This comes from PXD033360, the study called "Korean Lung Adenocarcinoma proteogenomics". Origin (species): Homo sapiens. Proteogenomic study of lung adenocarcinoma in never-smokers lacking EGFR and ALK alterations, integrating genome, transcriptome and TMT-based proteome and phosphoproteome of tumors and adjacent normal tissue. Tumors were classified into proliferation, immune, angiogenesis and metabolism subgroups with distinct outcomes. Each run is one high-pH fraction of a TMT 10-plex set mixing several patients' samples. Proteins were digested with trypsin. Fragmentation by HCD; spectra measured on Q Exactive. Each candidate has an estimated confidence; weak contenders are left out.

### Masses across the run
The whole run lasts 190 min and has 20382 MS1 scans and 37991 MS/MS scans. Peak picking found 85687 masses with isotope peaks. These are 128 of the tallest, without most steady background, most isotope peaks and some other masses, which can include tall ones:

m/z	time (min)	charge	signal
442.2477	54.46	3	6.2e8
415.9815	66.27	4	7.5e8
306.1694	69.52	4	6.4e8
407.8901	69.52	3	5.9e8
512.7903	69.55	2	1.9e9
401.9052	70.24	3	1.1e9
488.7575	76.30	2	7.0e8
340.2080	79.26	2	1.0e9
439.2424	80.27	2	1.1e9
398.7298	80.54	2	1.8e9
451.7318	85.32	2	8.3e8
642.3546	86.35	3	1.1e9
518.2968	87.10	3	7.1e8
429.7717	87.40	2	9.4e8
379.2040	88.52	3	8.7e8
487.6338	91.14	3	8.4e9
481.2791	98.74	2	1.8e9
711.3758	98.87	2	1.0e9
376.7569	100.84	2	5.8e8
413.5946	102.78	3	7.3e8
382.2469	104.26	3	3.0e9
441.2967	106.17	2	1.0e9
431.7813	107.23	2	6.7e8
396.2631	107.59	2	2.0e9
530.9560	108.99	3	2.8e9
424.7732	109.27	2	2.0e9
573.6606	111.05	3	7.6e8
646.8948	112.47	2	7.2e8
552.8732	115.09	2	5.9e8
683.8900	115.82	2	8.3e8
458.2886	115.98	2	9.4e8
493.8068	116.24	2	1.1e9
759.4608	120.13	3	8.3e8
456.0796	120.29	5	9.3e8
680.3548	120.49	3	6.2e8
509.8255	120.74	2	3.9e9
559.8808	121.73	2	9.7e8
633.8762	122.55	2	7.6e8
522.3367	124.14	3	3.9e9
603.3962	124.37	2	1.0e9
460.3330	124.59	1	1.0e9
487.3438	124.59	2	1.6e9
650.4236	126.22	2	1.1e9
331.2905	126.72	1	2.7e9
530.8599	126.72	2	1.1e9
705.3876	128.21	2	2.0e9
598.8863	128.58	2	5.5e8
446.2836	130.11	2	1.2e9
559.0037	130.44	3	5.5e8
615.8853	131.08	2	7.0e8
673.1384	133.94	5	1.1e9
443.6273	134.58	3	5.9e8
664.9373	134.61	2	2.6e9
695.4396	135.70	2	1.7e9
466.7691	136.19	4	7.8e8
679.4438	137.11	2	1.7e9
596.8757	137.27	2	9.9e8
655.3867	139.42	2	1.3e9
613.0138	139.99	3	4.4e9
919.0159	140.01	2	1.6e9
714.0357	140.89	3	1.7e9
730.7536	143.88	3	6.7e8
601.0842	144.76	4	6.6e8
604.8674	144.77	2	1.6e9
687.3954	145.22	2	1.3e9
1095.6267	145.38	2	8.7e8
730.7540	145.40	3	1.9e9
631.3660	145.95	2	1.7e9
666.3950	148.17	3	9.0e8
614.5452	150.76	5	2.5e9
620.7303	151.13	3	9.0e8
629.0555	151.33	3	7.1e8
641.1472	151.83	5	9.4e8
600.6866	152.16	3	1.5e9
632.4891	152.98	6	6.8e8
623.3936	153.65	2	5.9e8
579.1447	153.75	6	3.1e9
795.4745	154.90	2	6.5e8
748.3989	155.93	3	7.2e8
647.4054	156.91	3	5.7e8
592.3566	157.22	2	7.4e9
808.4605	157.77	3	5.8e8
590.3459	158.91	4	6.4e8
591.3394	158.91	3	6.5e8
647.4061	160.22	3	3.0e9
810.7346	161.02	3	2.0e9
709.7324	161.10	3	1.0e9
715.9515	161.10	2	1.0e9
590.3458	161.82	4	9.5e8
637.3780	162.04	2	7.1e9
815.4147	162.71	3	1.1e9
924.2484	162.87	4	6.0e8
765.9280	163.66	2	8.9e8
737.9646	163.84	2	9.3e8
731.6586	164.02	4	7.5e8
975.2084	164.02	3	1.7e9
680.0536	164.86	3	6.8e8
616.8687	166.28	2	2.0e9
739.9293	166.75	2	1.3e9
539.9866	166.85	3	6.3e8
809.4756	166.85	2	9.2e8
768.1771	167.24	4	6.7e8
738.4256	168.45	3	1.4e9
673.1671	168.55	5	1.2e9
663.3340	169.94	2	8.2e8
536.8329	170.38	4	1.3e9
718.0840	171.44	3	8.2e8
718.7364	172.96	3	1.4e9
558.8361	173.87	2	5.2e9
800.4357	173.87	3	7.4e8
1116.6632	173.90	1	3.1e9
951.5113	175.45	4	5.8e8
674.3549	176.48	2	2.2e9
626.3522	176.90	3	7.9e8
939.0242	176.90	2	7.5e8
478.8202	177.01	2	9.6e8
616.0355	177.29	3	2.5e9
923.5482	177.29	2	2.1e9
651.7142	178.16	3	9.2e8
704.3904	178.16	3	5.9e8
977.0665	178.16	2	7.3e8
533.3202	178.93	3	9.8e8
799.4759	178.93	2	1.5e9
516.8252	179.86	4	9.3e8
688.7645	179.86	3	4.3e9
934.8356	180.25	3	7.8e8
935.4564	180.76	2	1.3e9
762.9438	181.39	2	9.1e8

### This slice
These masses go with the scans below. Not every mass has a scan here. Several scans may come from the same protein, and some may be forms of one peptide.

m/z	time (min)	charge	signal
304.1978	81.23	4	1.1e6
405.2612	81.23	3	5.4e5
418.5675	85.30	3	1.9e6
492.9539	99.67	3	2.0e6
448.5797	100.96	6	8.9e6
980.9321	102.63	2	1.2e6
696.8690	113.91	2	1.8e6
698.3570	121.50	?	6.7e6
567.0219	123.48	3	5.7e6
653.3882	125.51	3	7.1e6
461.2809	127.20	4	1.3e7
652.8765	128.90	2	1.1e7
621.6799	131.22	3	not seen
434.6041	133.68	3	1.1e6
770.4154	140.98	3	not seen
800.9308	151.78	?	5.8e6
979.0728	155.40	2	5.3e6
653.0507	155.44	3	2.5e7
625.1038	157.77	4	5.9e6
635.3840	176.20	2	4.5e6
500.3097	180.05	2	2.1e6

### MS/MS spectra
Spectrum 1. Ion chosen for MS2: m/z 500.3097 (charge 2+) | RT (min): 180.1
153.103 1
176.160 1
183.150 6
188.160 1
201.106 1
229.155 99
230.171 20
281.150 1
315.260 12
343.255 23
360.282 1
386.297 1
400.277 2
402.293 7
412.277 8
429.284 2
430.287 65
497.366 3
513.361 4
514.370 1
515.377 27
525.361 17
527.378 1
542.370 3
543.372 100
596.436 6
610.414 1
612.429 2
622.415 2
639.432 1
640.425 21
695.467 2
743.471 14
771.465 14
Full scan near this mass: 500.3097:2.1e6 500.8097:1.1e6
First choice: (tmt)-LSLPMPI
Match confidence: probable
Annotation: 543.37 (b3), 229.16 (y2), 430.29 (b2), 515.38 (a3), 343.26 (b1), 640.43 (b4), 230.17 (whole tag), 525.36 (b3-H2O), 771.47 (b5), 743.47 (a5), 315.26 (a1), 412.28 (b2-H2O), 402.29 (a2), 622.42 (b4-H2O), 612.43 (a4)

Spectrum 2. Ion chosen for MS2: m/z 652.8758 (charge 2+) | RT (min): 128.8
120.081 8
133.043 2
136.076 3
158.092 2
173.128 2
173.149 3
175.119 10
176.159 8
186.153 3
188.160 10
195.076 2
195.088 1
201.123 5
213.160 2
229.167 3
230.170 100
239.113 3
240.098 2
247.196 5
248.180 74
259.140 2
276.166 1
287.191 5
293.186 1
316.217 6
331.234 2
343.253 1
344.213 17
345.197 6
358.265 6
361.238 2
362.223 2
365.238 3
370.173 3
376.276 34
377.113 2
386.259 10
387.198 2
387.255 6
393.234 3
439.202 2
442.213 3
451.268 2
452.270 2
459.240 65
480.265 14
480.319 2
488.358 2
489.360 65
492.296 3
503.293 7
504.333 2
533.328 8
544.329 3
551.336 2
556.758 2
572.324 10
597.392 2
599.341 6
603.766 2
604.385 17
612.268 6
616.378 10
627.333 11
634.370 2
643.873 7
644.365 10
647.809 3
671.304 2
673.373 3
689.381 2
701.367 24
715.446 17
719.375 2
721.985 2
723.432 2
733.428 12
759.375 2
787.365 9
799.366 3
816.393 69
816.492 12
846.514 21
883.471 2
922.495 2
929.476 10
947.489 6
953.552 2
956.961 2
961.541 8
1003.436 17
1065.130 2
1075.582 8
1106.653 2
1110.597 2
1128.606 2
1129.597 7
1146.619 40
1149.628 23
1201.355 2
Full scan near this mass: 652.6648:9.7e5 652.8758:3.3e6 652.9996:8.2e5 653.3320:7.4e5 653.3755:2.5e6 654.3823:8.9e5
First choice: (tmt)-DNLEEVK(tmt)
Match confidence: possible
Annotation: 230.17 (whole tag), 459.24 (b2), 376.28 (y1), 701.37 (b4), 846.51 (y5), 604.39 (y3), 733.43 (y4), 644.37 (prec-NH3++), 929.48 (b6), 572.32 (b3), 643.87 (prec-H2O++), 358.27 (y1-H2O), 345.20 (b1), 673.37 (a4), 544.33 (a3), 442.21 (b2-NH3)

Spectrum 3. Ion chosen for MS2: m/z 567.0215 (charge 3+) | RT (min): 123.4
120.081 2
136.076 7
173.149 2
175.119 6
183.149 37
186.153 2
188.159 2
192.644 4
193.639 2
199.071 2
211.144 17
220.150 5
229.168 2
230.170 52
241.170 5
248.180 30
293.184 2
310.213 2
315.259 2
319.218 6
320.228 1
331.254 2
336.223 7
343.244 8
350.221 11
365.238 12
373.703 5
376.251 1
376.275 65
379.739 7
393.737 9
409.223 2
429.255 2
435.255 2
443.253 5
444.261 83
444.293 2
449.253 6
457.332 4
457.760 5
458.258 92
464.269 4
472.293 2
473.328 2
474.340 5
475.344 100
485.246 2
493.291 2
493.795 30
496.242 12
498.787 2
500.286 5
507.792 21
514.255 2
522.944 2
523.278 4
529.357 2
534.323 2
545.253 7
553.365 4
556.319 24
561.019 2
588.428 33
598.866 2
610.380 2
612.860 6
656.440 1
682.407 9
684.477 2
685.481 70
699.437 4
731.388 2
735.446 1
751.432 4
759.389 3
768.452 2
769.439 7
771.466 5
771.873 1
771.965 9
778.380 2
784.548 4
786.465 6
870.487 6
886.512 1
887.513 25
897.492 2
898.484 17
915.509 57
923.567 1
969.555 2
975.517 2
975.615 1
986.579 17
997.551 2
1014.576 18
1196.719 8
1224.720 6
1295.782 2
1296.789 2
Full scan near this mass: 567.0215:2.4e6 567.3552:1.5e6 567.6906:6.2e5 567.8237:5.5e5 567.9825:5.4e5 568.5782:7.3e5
First choice: (tmt)-LRAESEVPIVK(tmt)
Match confidence: confident
Annotation: 475.34 (y2), 458.26 (b6++), 685.48 (y4), 376.28 (y1), 915.51 (b6), 230.17 (whole tag), 183.15 (int(PI-CO)), 588.43 (y3), 887.51 (a6), 556.32 (b8++), 507.79 (b7++), 1014.58 (b7), 211.14 (int(PI)), 986.58 (a7), 898.48 (b6-NH3), 350.22 (b4++), 682.41 (b4-NH3), 393.74 (b5++), 343.24 (y4++), 1196.72 (a9), 769.44 (b5-NH3), 612.86 (b9++), 449.25 (b6-H2O++), 786.47 (b5), 1224.72 (b9), 553.37 (b3-NH3), 699.44 (b4), 457.33 (y2-H2O), 784.55 (y5), 897.49 (b6-H2O), 997.55 (b7-NH3), 315.26 (a1), 768.45 (b5-H2O), 310.21 (int(VPI)), 498.79 (b7-H2O++), 561.02 (prec-H2O+++)

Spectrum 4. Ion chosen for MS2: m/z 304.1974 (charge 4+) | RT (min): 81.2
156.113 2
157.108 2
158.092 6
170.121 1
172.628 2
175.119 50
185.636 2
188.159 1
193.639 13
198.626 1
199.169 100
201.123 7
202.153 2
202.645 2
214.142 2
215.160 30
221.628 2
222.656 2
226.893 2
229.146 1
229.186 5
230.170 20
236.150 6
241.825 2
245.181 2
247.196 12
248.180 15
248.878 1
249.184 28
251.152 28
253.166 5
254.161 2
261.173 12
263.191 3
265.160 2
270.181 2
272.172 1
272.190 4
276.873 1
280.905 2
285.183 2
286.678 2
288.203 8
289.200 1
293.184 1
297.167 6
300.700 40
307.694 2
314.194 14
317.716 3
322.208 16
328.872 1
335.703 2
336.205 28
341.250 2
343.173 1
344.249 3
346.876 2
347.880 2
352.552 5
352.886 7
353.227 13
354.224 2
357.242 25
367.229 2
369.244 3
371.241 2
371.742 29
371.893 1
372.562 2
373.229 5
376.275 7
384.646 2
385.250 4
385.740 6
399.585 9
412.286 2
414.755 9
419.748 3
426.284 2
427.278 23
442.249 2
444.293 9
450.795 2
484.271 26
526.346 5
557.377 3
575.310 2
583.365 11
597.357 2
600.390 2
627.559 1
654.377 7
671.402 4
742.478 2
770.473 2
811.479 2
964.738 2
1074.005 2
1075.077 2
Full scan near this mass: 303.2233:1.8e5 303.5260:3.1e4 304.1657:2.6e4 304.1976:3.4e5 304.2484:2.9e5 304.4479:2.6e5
First choice: (tmt)-RDLGVIRR
Match confidence: confident
Annotation: 175.12 (y1), 300.70 (y5++), 251.15 (b2++), 336.21 (b4++), 484.27 (b2-NH3), 357.24 (y6++), 427.28 (y3-NH3), 230.17 (whole tag), 314.19 (y2-NH3), 193.64 (b1++), 583.37 (y5-NH3), 414.76 (y7++), 654.38 (b4-NH3), 385.74 (b5++), 158.09 (y1-NH3), 526.35 (y4-NH3), 272.19 (y4++), 671.40 (b4), 597.36 (b3-NH3), 742.48 (a5), 214.14 (y3-NH3++), 770.47 (b5), 222.66 (y3++), 307.69 (b3++), 157.11 (y1-H2O), 426.28 (int(GVIR)), 270.18 (int(LGV)), 811.48 (y7-NH3), 600.39 (y5)

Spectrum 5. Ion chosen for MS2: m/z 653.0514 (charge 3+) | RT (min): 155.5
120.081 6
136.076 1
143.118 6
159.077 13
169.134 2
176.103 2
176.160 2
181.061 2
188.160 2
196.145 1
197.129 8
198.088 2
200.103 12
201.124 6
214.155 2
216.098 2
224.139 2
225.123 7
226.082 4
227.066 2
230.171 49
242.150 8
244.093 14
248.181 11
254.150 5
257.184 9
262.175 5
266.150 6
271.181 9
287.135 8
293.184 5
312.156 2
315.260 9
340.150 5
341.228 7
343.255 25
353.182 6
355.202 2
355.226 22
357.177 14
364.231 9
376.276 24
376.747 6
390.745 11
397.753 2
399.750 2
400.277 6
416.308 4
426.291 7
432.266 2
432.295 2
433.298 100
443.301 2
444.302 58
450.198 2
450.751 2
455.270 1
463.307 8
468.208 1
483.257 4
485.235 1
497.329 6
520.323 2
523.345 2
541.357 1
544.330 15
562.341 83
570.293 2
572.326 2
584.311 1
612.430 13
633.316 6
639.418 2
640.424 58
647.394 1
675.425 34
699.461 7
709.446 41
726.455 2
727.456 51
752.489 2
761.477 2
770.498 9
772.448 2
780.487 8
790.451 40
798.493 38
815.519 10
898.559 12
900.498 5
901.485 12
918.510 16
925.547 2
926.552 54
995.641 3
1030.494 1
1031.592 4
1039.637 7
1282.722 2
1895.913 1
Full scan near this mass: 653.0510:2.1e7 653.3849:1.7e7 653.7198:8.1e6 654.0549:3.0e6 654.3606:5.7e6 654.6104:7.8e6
First choice: (tmt)-LTPVSAQLQDIEGK(tmt)
Match confidence: confident
Annotation: 433.30 (y2), 562.34 (y3), 444.30 (b2), 640.42 (b4), 926.55 (b7), 727.46 (b5), 230.17 (whole tag), 709.45 (b5-H2O), 790.45 (y5), 798.49 (b6), 675.43 (y4), 343.26 (b1), 376.28 (y1), 918.51 (y6), 544.33 (y3-H2O), 244.09 (int(QD)), 357.18 (int(LQD)), 159.08 (int(SA)), 612.43 (a4), 901.49 (y6-NH3), 200.10 (int(AQ)), 898.56 (a7), 770.50 (a6), 315.26 (a1), 197.13 (int(PV)), 242.15 (int(QL)), 287.14 (int(SAQ)), 780.49 (b6-H2O), 1039.64 (b8), 426.29 (b2-H2O), 699.46 (a5), 900.50 (y6-H2O), 416.31 (a2), 483.26 (int(PVSAQ)), 1031.59 (y7), 214.16 (int(QL-CO)), 169.13 (int(PV-CO)), 1282.72 (b10), 772.45 (y5-H2O), 450.75 (y6-H2O++), 523.35 (b3-H2O), 216.10 (int(QD-CO)), 541.36 (b3), 485.24 (int(QLQD))

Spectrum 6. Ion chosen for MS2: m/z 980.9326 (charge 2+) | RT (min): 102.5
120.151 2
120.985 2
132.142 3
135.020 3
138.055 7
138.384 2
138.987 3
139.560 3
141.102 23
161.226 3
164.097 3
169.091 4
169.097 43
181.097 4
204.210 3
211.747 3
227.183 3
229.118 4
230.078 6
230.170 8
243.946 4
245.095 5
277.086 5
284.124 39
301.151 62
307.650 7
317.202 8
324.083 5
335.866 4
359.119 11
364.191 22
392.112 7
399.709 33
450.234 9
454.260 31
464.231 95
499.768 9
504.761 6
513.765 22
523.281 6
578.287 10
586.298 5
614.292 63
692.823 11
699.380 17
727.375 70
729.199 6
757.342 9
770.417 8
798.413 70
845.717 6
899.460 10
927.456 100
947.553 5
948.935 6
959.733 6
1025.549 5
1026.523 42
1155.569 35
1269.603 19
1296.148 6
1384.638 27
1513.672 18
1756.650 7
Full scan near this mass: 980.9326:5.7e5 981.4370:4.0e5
First choice: none found

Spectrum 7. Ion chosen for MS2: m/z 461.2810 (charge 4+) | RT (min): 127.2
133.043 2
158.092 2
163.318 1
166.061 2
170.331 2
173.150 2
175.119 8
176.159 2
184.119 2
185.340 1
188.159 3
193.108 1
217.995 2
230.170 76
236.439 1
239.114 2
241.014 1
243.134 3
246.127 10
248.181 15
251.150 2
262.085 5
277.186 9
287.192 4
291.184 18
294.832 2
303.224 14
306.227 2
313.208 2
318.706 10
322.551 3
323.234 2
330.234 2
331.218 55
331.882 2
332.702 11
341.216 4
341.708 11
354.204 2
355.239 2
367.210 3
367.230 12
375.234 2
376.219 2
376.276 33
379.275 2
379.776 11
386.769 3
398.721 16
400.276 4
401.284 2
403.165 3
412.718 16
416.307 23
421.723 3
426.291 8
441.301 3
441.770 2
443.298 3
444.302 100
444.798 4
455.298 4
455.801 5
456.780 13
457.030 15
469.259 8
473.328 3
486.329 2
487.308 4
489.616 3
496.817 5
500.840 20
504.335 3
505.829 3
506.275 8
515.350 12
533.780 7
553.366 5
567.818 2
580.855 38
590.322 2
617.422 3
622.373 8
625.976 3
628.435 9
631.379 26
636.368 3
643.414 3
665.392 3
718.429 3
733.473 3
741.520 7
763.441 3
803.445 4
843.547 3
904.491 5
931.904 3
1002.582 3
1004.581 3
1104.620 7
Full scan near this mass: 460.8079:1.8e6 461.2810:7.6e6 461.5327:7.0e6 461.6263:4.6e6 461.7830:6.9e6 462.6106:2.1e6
First choice: (tmt)-TLHTC(cam)LELLRK(tmt)
Match confidence: confident
Annotation: 444.30 (b2), 230.17 (whole tag), 331.22 (b1), 580.86 (y7++), 376.28 (y1), 631.38 (y8++), 416.31 (a2), 500.84 (y6++), 291.18 (b3++), 412.72 (b5-H2O++), 457.03 (prec-NH3++++), 303.22 (a1), 456.78 (prec-H2O++++), 515.35 (y2-NH3), 332.70 (b4-H2O++), 379.78 (y4++), 341.71 (b4++), 628.44 (y3-NH3), 469.26 (b6-H2O++), 426.29 (b2-H2O), 622.37 (y8-H2O++), 741.52 (y4-NH3), 533.78 (b7-H2O++), 553.37 (a3), 262.09 (int(TC(cam))), 489.62 (b10+++), 421.72 (b5++), 243.13 (int(LE)), 403.17 (int(C(cam)LE)), 251.15 (int(LH)), 590.32 (b8-H2O++), 133.04 (immonium C(cam)), 239.11 (int(HT)), 323.23 (y3++)

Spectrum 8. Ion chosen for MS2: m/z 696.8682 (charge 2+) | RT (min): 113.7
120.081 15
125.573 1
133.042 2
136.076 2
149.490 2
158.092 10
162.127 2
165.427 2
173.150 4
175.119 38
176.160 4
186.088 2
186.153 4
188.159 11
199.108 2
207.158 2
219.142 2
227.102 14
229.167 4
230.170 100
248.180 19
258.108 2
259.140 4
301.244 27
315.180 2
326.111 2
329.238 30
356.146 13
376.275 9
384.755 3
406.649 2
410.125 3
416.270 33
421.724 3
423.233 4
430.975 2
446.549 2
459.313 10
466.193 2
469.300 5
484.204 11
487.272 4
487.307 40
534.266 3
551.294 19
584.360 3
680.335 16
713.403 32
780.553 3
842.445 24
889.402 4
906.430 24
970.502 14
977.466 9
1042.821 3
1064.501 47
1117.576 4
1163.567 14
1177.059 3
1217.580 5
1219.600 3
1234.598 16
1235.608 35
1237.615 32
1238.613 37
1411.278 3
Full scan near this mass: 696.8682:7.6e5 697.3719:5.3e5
First choice: (tmt)-VSAPEEQFTR
Match confidence: confident
Annotation: 230.17 (whole tag), 1064.50 (y9), 487.31 (b3), 175.12 (y1), 416.27 (b2), 713.40 (b5), 329.24 (b1), 301.24 (a1), 906.43 (y7), 842.45 (b6), 551.29 (y4), 680.34 (y5), 120.08 (immonium F), 227.10 (int(PE)), 970.50 (b7), 356.15 (int(PEE)), 484.20 (int(PEEQ)), 158.09 (y1-NH3), 459.31 (a3), 977.47 (y8), 469.30 (b3-H2O), 259.14 (y2-NH3), 1117.58 (b8), 423.23 (y3), 889.40 (y7-NH3), 534.27 (y4-NH3), 584.36 (b4), 258.11 (int(EQ)), 199.11 (int(PE-CO))

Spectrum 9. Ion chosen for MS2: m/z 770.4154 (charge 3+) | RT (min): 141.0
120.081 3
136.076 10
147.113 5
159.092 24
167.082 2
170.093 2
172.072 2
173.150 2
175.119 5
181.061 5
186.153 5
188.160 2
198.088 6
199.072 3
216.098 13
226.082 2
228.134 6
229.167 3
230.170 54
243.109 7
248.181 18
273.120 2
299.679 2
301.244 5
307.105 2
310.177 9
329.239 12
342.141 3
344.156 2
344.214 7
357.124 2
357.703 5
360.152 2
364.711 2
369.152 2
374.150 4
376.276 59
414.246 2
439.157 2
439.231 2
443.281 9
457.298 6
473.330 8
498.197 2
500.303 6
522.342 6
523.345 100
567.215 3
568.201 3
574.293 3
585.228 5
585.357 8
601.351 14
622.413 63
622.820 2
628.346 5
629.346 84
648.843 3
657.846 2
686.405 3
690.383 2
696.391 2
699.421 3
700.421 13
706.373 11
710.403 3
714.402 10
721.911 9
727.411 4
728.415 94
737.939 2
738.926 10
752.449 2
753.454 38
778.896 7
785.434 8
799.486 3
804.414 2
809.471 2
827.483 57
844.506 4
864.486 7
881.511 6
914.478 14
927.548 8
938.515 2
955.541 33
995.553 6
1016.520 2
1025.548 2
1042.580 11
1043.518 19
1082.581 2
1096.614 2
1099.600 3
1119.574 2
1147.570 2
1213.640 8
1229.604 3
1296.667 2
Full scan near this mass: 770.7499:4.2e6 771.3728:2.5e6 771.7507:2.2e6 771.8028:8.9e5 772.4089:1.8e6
First choice: (tmt)-VNGEVVQSGNTNQMVFK(tmt)
Match confidence: confident
Annotation: 523.35 (y2), 728.42 (b5), 629.35 (b4), 622.41 (y3), 376.28 (y1), 827.48 (b6), 230.17 (whole tag), 753.45 (y4), 955.54 (b7), 601.35 (a4), 216.10 (int(QS)), 700.42 (a5), 329.24 (b1), 1042.58 (b8), 443.28 (b2), 1213.64 (b10), 927.55 (a7), 243.11 (int(NQ)), 864.49 (y5-NH3), 995.55 (y6), 500.30 (b3), 228.13 (int(VQ)), 881.51 (y5), 198.09 (int(QS-H2O)), 301.24 (a1), 374.15 (int(NQM)), 120.08 (immonium F), 799.49 (a6), 710.40 (b5-H2O), 1099.60 (b9), 1096.61 (y7), 809.47 (b6-H2O), 273.12 (int(QSG)), 344.16 (int(TNQ)), 172.07 (int(NG)), 1025.55 (b8-NH3), 1296.67 (b11-H2O), 360.15 (int(SGNT)), 938.52 (b7-NH3)

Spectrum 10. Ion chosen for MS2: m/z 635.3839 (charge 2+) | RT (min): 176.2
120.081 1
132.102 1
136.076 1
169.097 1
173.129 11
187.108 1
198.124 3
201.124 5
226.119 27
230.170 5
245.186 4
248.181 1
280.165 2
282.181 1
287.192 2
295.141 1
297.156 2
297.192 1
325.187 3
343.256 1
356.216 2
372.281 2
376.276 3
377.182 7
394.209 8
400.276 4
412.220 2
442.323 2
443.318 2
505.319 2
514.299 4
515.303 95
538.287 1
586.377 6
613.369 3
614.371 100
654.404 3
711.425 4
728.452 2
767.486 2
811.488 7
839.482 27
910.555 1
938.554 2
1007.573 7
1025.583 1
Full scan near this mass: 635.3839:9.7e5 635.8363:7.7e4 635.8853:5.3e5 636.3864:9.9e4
First choice: (tmt)-GLDVPQVSLI
Match confidence: confident
Annotation: 614.37 (b4), 515.30 (b3), 839.48 (b6), 226.12 (int(PQ)), 173.13 (int(SL-CO)), 1007.57 (b8-H2O), 811.49 (a6), 586.38 (a4), 230.17 (whole tag), 201.12 (int(SL)), 400.28 (b2), 711.43 (b5), 245.19 (y2), 198.12 (int(PQ-CO)), 325.19 (int(VPQ)), 372.28 (a2), 287.19 (b1), 938.55 (b7), 412.22 (int(PQVS)), 187.11 (int(VS)), 910.56 (a7), 132.10 (y1), 169.10 (int(VS-H2O)), 1025.58 (b8)

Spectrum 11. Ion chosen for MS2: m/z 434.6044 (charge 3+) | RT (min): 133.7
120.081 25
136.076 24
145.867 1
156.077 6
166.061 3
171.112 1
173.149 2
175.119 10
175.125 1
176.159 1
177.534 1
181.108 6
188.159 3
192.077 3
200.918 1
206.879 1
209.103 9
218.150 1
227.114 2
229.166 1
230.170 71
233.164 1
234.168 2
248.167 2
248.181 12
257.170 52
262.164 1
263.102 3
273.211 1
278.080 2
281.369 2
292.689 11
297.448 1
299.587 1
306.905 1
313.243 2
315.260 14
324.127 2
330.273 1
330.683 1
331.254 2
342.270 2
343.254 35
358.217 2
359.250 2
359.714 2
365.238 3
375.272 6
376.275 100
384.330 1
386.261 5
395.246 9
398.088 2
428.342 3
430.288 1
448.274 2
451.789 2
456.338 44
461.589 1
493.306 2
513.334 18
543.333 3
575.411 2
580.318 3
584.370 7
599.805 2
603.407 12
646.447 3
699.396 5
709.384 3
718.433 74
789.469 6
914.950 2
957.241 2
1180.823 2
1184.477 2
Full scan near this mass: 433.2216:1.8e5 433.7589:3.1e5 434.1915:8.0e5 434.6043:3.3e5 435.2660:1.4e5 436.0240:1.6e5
First choice: (tmt)-LLFDAHK(tmt)
Match confidence: confident
Annotation: 376.28 (y1), 718.43 (b4), 230.17 (whole tag), 257.17 (y2++), 456.34 (b2), 343.25 (b1), 120.08 (immonium F), 513.33 (y2), 315.26 (a1), 603.41 (b3), 292.69 (y3++), 209.10 (int(AH)), 584.37 (y3), 789.47 (b5), 181.11 (int(AH-CO)), 699.40 (y4), 428.34 (a2), 263.10 (int(FD)), 359.25 (y1-NH3), 575.41 (a3), 324.13 (int(DAH))

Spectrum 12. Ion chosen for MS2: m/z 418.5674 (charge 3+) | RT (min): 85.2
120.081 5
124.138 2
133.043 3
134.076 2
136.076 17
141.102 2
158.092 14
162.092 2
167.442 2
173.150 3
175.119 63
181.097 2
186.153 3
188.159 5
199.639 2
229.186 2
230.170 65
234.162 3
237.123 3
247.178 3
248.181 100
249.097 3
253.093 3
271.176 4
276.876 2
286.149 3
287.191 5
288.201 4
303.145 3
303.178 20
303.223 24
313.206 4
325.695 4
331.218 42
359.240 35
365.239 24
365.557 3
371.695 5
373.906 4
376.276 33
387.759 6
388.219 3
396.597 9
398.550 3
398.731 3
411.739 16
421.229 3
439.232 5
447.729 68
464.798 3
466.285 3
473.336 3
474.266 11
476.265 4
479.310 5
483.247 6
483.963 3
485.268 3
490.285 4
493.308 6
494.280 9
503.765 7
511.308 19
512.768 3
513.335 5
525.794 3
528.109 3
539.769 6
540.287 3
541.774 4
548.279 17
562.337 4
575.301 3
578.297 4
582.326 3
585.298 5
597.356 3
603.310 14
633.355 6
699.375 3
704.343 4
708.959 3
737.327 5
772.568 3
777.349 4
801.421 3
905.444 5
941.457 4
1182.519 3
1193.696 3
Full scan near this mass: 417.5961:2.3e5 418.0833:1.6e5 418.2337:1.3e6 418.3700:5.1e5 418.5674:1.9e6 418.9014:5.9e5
First choice: (tmt)-TYREDALR selected as M+1
Match confidence: confident
Annotation: 447.73 (b5++), 230.17 (whole tag), 175.12 (y1), 331.22 (b1), 359.24 (y3), 303.22 (a1), 136.08 (immonium Y), 603.31 (y5), 158.09 (y1-NH3), 474.27 (y4), 494.28 (b2), 483.25 (b6++), 633.36 (b3-NH3), 585.30 (y5-H2O), 371.70 (y6-NH3++), 905.44 (y7-NH3), 271.18 (y2-NH3), 325.70 (b3++), 288.20 (y2), 286.15 (int(RE)), 466.29 (a2)

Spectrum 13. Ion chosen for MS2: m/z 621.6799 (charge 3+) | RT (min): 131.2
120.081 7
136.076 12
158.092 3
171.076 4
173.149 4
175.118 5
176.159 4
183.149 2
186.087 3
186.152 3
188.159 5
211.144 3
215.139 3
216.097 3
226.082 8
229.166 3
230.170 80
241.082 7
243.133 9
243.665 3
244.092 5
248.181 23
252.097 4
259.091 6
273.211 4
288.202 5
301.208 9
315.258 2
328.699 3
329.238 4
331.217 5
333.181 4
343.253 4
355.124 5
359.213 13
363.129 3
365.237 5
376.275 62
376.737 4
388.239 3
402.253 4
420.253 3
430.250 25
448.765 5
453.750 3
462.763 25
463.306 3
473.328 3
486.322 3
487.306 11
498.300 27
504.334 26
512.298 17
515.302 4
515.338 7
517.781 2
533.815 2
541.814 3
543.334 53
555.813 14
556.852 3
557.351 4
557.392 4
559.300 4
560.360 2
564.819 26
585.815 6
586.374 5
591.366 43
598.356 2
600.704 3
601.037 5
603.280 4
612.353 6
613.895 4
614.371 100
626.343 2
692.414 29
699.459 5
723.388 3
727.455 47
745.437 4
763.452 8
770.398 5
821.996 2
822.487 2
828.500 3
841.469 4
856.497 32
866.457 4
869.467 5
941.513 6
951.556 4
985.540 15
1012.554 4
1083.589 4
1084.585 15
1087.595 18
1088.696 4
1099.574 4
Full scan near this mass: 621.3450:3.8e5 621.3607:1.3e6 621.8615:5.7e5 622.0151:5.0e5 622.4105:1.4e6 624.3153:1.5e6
First choice: (tmt)-EALALEENATSQK(tmt) selected as M+1
Match confidence: confident
Annotation: 614.37 (b4), 230.17 (whole tag), 376.28 (y1), 543.33 (b3), 727.46 (b5), 591.37 (y3), 856.50 (b6), 692.41 (y4), 504.33 (y2), 430.25 (b2), 985.54 (b7), 359.21 (b1), 487.31 (y2-NH3), 243.13 (int(LE)), 226.08 (int(EN-H2O)), 763.45 (y5), 241.08 (int(EE-H2O)), 515.34 (a3), 259.09 (int(EE)), 331.22 (a1), 699.46 (a5), 586.37 (a4), 244.09 (int(EN)), 745.44 (y5-H2O), 402.25 (a2), 1099.57 (b8), 158.09 (int(NA-CO)), 215.14 (int(LE-CO)), 186.09 (int(NA)), 216.10 (int(SQ)), 828.50 (a6), 486.32 (y2-H2O)

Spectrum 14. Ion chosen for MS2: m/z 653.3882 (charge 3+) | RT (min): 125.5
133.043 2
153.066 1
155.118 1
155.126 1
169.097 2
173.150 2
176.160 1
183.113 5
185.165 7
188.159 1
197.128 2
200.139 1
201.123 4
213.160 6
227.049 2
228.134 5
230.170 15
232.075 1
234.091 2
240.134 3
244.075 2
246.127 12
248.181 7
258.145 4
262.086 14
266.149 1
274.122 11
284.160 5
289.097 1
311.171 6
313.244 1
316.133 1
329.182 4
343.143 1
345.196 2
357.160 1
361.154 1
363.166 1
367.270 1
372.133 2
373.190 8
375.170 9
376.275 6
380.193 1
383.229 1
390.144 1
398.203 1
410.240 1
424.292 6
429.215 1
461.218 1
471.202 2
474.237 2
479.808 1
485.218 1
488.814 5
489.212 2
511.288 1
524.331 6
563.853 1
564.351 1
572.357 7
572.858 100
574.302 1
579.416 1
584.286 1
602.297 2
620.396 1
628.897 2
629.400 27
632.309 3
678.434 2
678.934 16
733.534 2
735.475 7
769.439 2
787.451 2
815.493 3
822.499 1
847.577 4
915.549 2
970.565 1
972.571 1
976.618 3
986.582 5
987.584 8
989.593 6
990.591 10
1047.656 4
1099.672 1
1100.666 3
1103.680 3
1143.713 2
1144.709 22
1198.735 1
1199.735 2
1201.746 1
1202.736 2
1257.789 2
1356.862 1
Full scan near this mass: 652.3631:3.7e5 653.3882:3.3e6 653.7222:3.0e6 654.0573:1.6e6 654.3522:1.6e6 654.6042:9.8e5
First choice: AGVTC(cam)IVLPAENK(tmt)K(tmt)
Match confidence: confident
Annotation: 572.86 (y6++), 629.40 (y7++), 1144.71 (y6), 678.93 (y8++), 230.17 (whole tag), 262.09 (int(TC(cam))), 246.13 (int(C(cam)I-CO)), 274.12 (int(C(cam)I)), 375.17 (int(TC(cam)I)), 373.19 (int(C(cam)IV)), 735.48 (y9++), 185.17 (int(IV-CO)), 424.29 (y3++), 376.28 (y1), 311.17 (b4-H2O), 213.16 (int(IV)), 524.33 (y5++), 488.81 (y4++), 228.13 (b3), 183.11 (int(VT-H2O)), 329.18 (b4), 1047.66 (y5), 258.15 (int(GVT)), 201.12 (int(VT)), 847.58 (y3), 815.49 (y10++), 240.13 (int(GVT-H2O)), 976.62 (y4), 133.04 (immonium C(cam)), 1257.79 (y7), 474.24 (int(VTC(cam)I)), 915.55 (y12++), 234.09 (int(TC(cam)-CO)), 489.21 (b5), 733.53 (y2), 769.44 (int(PAENK(tmt))), 471.20 (b5-H2O), 169.10 (int(PA)), 602.30 (b6), 244.08 (int(TC(cam)-H2O)), 343.14 (int(VTC(cam)-H2O)), 479.81 (y4-H2O++), 574.30 (a6), 584.29 (b6-H2O), 1356.86 (y8), 461.22 (a5), 200.14 (a3), 564.35 (y6-H2O++ iso1), 367.27 (y2++), 620.40 (y7-H2O++), 563.85 (y6-H2O++), 357.16 (int(TC(cam)I-H2O)), 361.15 (int(VTC(cam)))

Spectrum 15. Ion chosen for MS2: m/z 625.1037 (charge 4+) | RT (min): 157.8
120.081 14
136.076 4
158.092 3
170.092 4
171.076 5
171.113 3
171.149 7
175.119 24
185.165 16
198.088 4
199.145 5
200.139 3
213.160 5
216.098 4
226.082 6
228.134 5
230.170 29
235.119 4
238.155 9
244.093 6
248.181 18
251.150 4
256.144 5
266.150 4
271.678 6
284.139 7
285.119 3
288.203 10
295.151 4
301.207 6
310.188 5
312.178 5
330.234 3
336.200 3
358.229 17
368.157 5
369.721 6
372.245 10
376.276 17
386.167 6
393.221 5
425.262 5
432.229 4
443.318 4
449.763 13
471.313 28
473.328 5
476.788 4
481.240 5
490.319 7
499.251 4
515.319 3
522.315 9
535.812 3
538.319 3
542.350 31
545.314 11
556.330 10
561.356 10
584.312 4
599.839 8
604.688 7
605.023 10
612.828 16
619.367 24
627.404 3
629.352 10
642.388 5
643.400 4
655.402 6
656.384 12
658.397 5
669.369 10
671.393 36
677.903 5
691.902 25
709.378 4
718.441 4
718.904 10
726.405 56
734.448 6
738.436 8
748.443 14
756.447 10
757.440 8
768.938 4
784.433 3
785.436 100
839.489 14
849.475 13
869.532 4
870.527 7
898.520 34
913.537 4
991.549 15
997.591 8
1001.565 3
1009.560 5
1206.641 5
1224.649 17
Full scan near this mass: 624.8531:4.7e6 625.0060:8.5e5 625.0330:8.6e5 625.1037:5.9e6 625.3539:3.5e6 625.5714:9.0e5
First choice: (tmt)-QLAENLVVIGGTSM(ox)LPGFLHR
Match confidence: probable
Annotation: 785.44 (b5), 726.41 (y6), 671.39 (b4), 898.52 (b6), 542.35 (b3), 230.17 (whole tag), 471.31 (b2), 175.12 (y1), 358.23 (b1), 1224.65 (y12-CH4SO), 839.49 (y7), 120.08 (immonium F), 629.35 (y5), 757.44 (a5), 997.59 (b7), 870.53 (a6), 228.13 (int(IGG)), 425.26 (y3), 312.18 (y2), 1009.56 (y9-CH4SO), 709.38 (y6-NH3), 295.15 (y2-NH3), 643.40 (a4), 216.10 (int(GGT)), 443.32 (a2), 198.09 (int(GGT-H2O)), 330.23 (a1), 158.09 (y1-NH3)

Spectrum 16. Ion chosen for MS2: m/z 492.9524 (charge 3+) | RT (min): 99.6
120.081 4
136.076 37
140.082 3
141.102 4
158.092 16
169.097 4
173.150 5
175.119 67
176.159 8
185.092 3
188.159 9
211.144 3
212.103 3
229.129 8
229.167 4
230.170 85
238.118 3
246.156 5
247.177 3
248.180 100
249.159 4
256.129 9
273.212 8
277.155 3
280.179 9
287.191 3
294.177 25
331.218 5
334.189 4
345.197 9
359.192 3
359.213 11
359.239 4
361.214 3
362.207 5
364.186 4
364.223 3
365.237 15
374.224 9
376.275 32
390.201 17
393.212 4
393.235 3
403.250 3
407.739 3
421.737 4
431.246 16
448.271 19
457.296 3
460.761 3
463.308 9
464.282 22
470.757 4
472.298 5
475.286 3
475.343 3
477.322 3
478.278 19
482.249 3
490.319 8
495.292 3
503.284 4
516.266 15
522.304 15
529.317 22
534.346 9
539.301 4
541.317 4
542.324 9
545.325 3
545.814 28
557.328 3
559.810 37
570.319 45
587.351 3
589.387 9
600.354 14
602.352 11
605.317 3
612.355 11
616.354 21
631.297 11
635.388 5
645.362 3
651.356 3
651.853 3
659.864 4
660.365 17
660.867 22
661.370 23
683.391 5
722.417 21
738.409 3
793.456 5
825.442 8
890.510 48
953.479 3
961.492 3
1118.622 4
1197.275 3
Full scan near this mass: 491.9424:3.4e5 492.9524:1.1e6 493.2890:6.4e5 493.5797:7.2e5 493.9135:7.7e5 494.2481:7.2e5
First choice: (tmt)-GSGRPASLYLAR
Match confidence: confident
Annotation: 230.17 (whole tag), 175.12 (y1), 890.51 (y8), 570.32 (b4-NH3), 559.81 (b9++), 136.08 (immonium Y), 294.18 (b4++), 616.35 (b10++), 722.42 (y6), 478.28 (b8++), 158.09 (y1-NH3), 431.25 (b3), 522.30 (y4), 256.13 (int(PAS)), 374.22 (b2), 825.44 (b7-NH3), 229.13 (y2-NH3), 793.46 (y7), 635.39 (y5), 246.16 (y2), 421.74 (b7++), 359.24 (y3), 334.19 (b5-NH3++), 1118.62 (b9), 364.19 (int(SLY)), 287.19 (b1), 238.12 (int(PAS-H2O)), 587.35 (b4), 738.41 (b6-NH3), 403.25 (a3), 645.36 (int(PASLYL))

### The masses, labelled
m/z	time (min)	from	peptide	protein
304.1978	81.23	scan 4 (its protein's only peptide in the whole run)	(tmt)-RDLGVIRR	LYRM4 (rests on one peptide)
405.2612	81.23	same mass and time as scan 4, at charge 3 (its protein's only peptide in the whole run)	(tmt)-RDLGVIRR	LYRM4 (rests on one peptide)
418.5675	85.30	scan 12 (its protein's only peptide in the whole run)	(tmt)-TYREDALR selected as M+1	ARHGEF40 (rests on one peptide)
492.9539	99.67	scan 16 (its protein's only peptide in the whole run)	(tmt)-GSGRPASLYLAR	DOCK6 (rests on one peptide)
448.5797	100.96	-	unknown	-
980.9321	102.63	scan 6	unknown	-
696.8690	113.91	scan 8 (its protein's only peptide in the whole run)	(tmt)-VSAPEEQFTR	POGLUT2 (rests on one peptide)
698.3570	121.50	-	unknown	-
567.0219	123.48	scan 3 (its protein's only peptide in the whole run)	(tmt)-LRAESEVPIVK(tmt)	CEP170 (or a close relative) (rests on one peptide)
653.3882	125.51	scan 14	AGVTC(cam)IVLPAENK(tmt)K(tmt)	LONP1
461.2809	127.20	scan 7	(tmt)-TLHTC(cam)LELLRK(tmt)	MRE11
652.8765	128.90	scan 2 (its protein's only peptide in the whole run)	(tmt)-DNLEEVK(tmt) (only a guess)	FREM3, if the peptide is right (rests on one peptide)
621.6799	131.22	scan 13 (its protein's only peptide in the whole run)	(tmt)-EALALEENATSQK(tmt) selected as M+1	ARHGEF40 (rests on one peptide)
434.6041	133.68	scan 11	(tmt)-LLFDAHK(tmt)	EHD4 (or a close relative)
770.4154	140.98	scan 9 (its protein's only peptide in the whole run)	(tmt)-VNGEVVQSGNTNQMVFK(tmt)	FAHD2A (rests on one peptide)
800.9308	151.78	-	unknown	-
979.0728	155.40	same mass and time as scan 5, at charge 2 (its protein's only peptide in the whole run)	(tmt)-LTPVSAQLQDIEGK(tmt)	CYP20A1 (rests on one peptide)
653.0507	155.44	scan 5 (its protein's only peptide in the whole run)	(tmt)-LTPVSAQLQDIEGK(tmt)	CYP20A1 (rests on one peptide)
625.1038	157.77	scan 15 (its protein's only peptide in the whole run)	(tmt)-QLAENLVVIGGTSM(ox)LPGFLHR	ACTR10 (rests on one peptide)
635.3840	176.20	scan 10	(tmt)-GLDVPQVSLI	EIF4A3
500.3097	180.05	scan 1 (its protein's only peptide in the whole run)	(tmt)-LSLPMPI	KDELR3 (rests on one peptide)

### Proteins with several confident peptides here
- Scans 12 and 13: 2 peptides of Rho guanine nucleotide exchange factor 40 (ARHGEF40, Q8TER5). These scans cover residues 39-46 and 840-852 of its 1519 residues.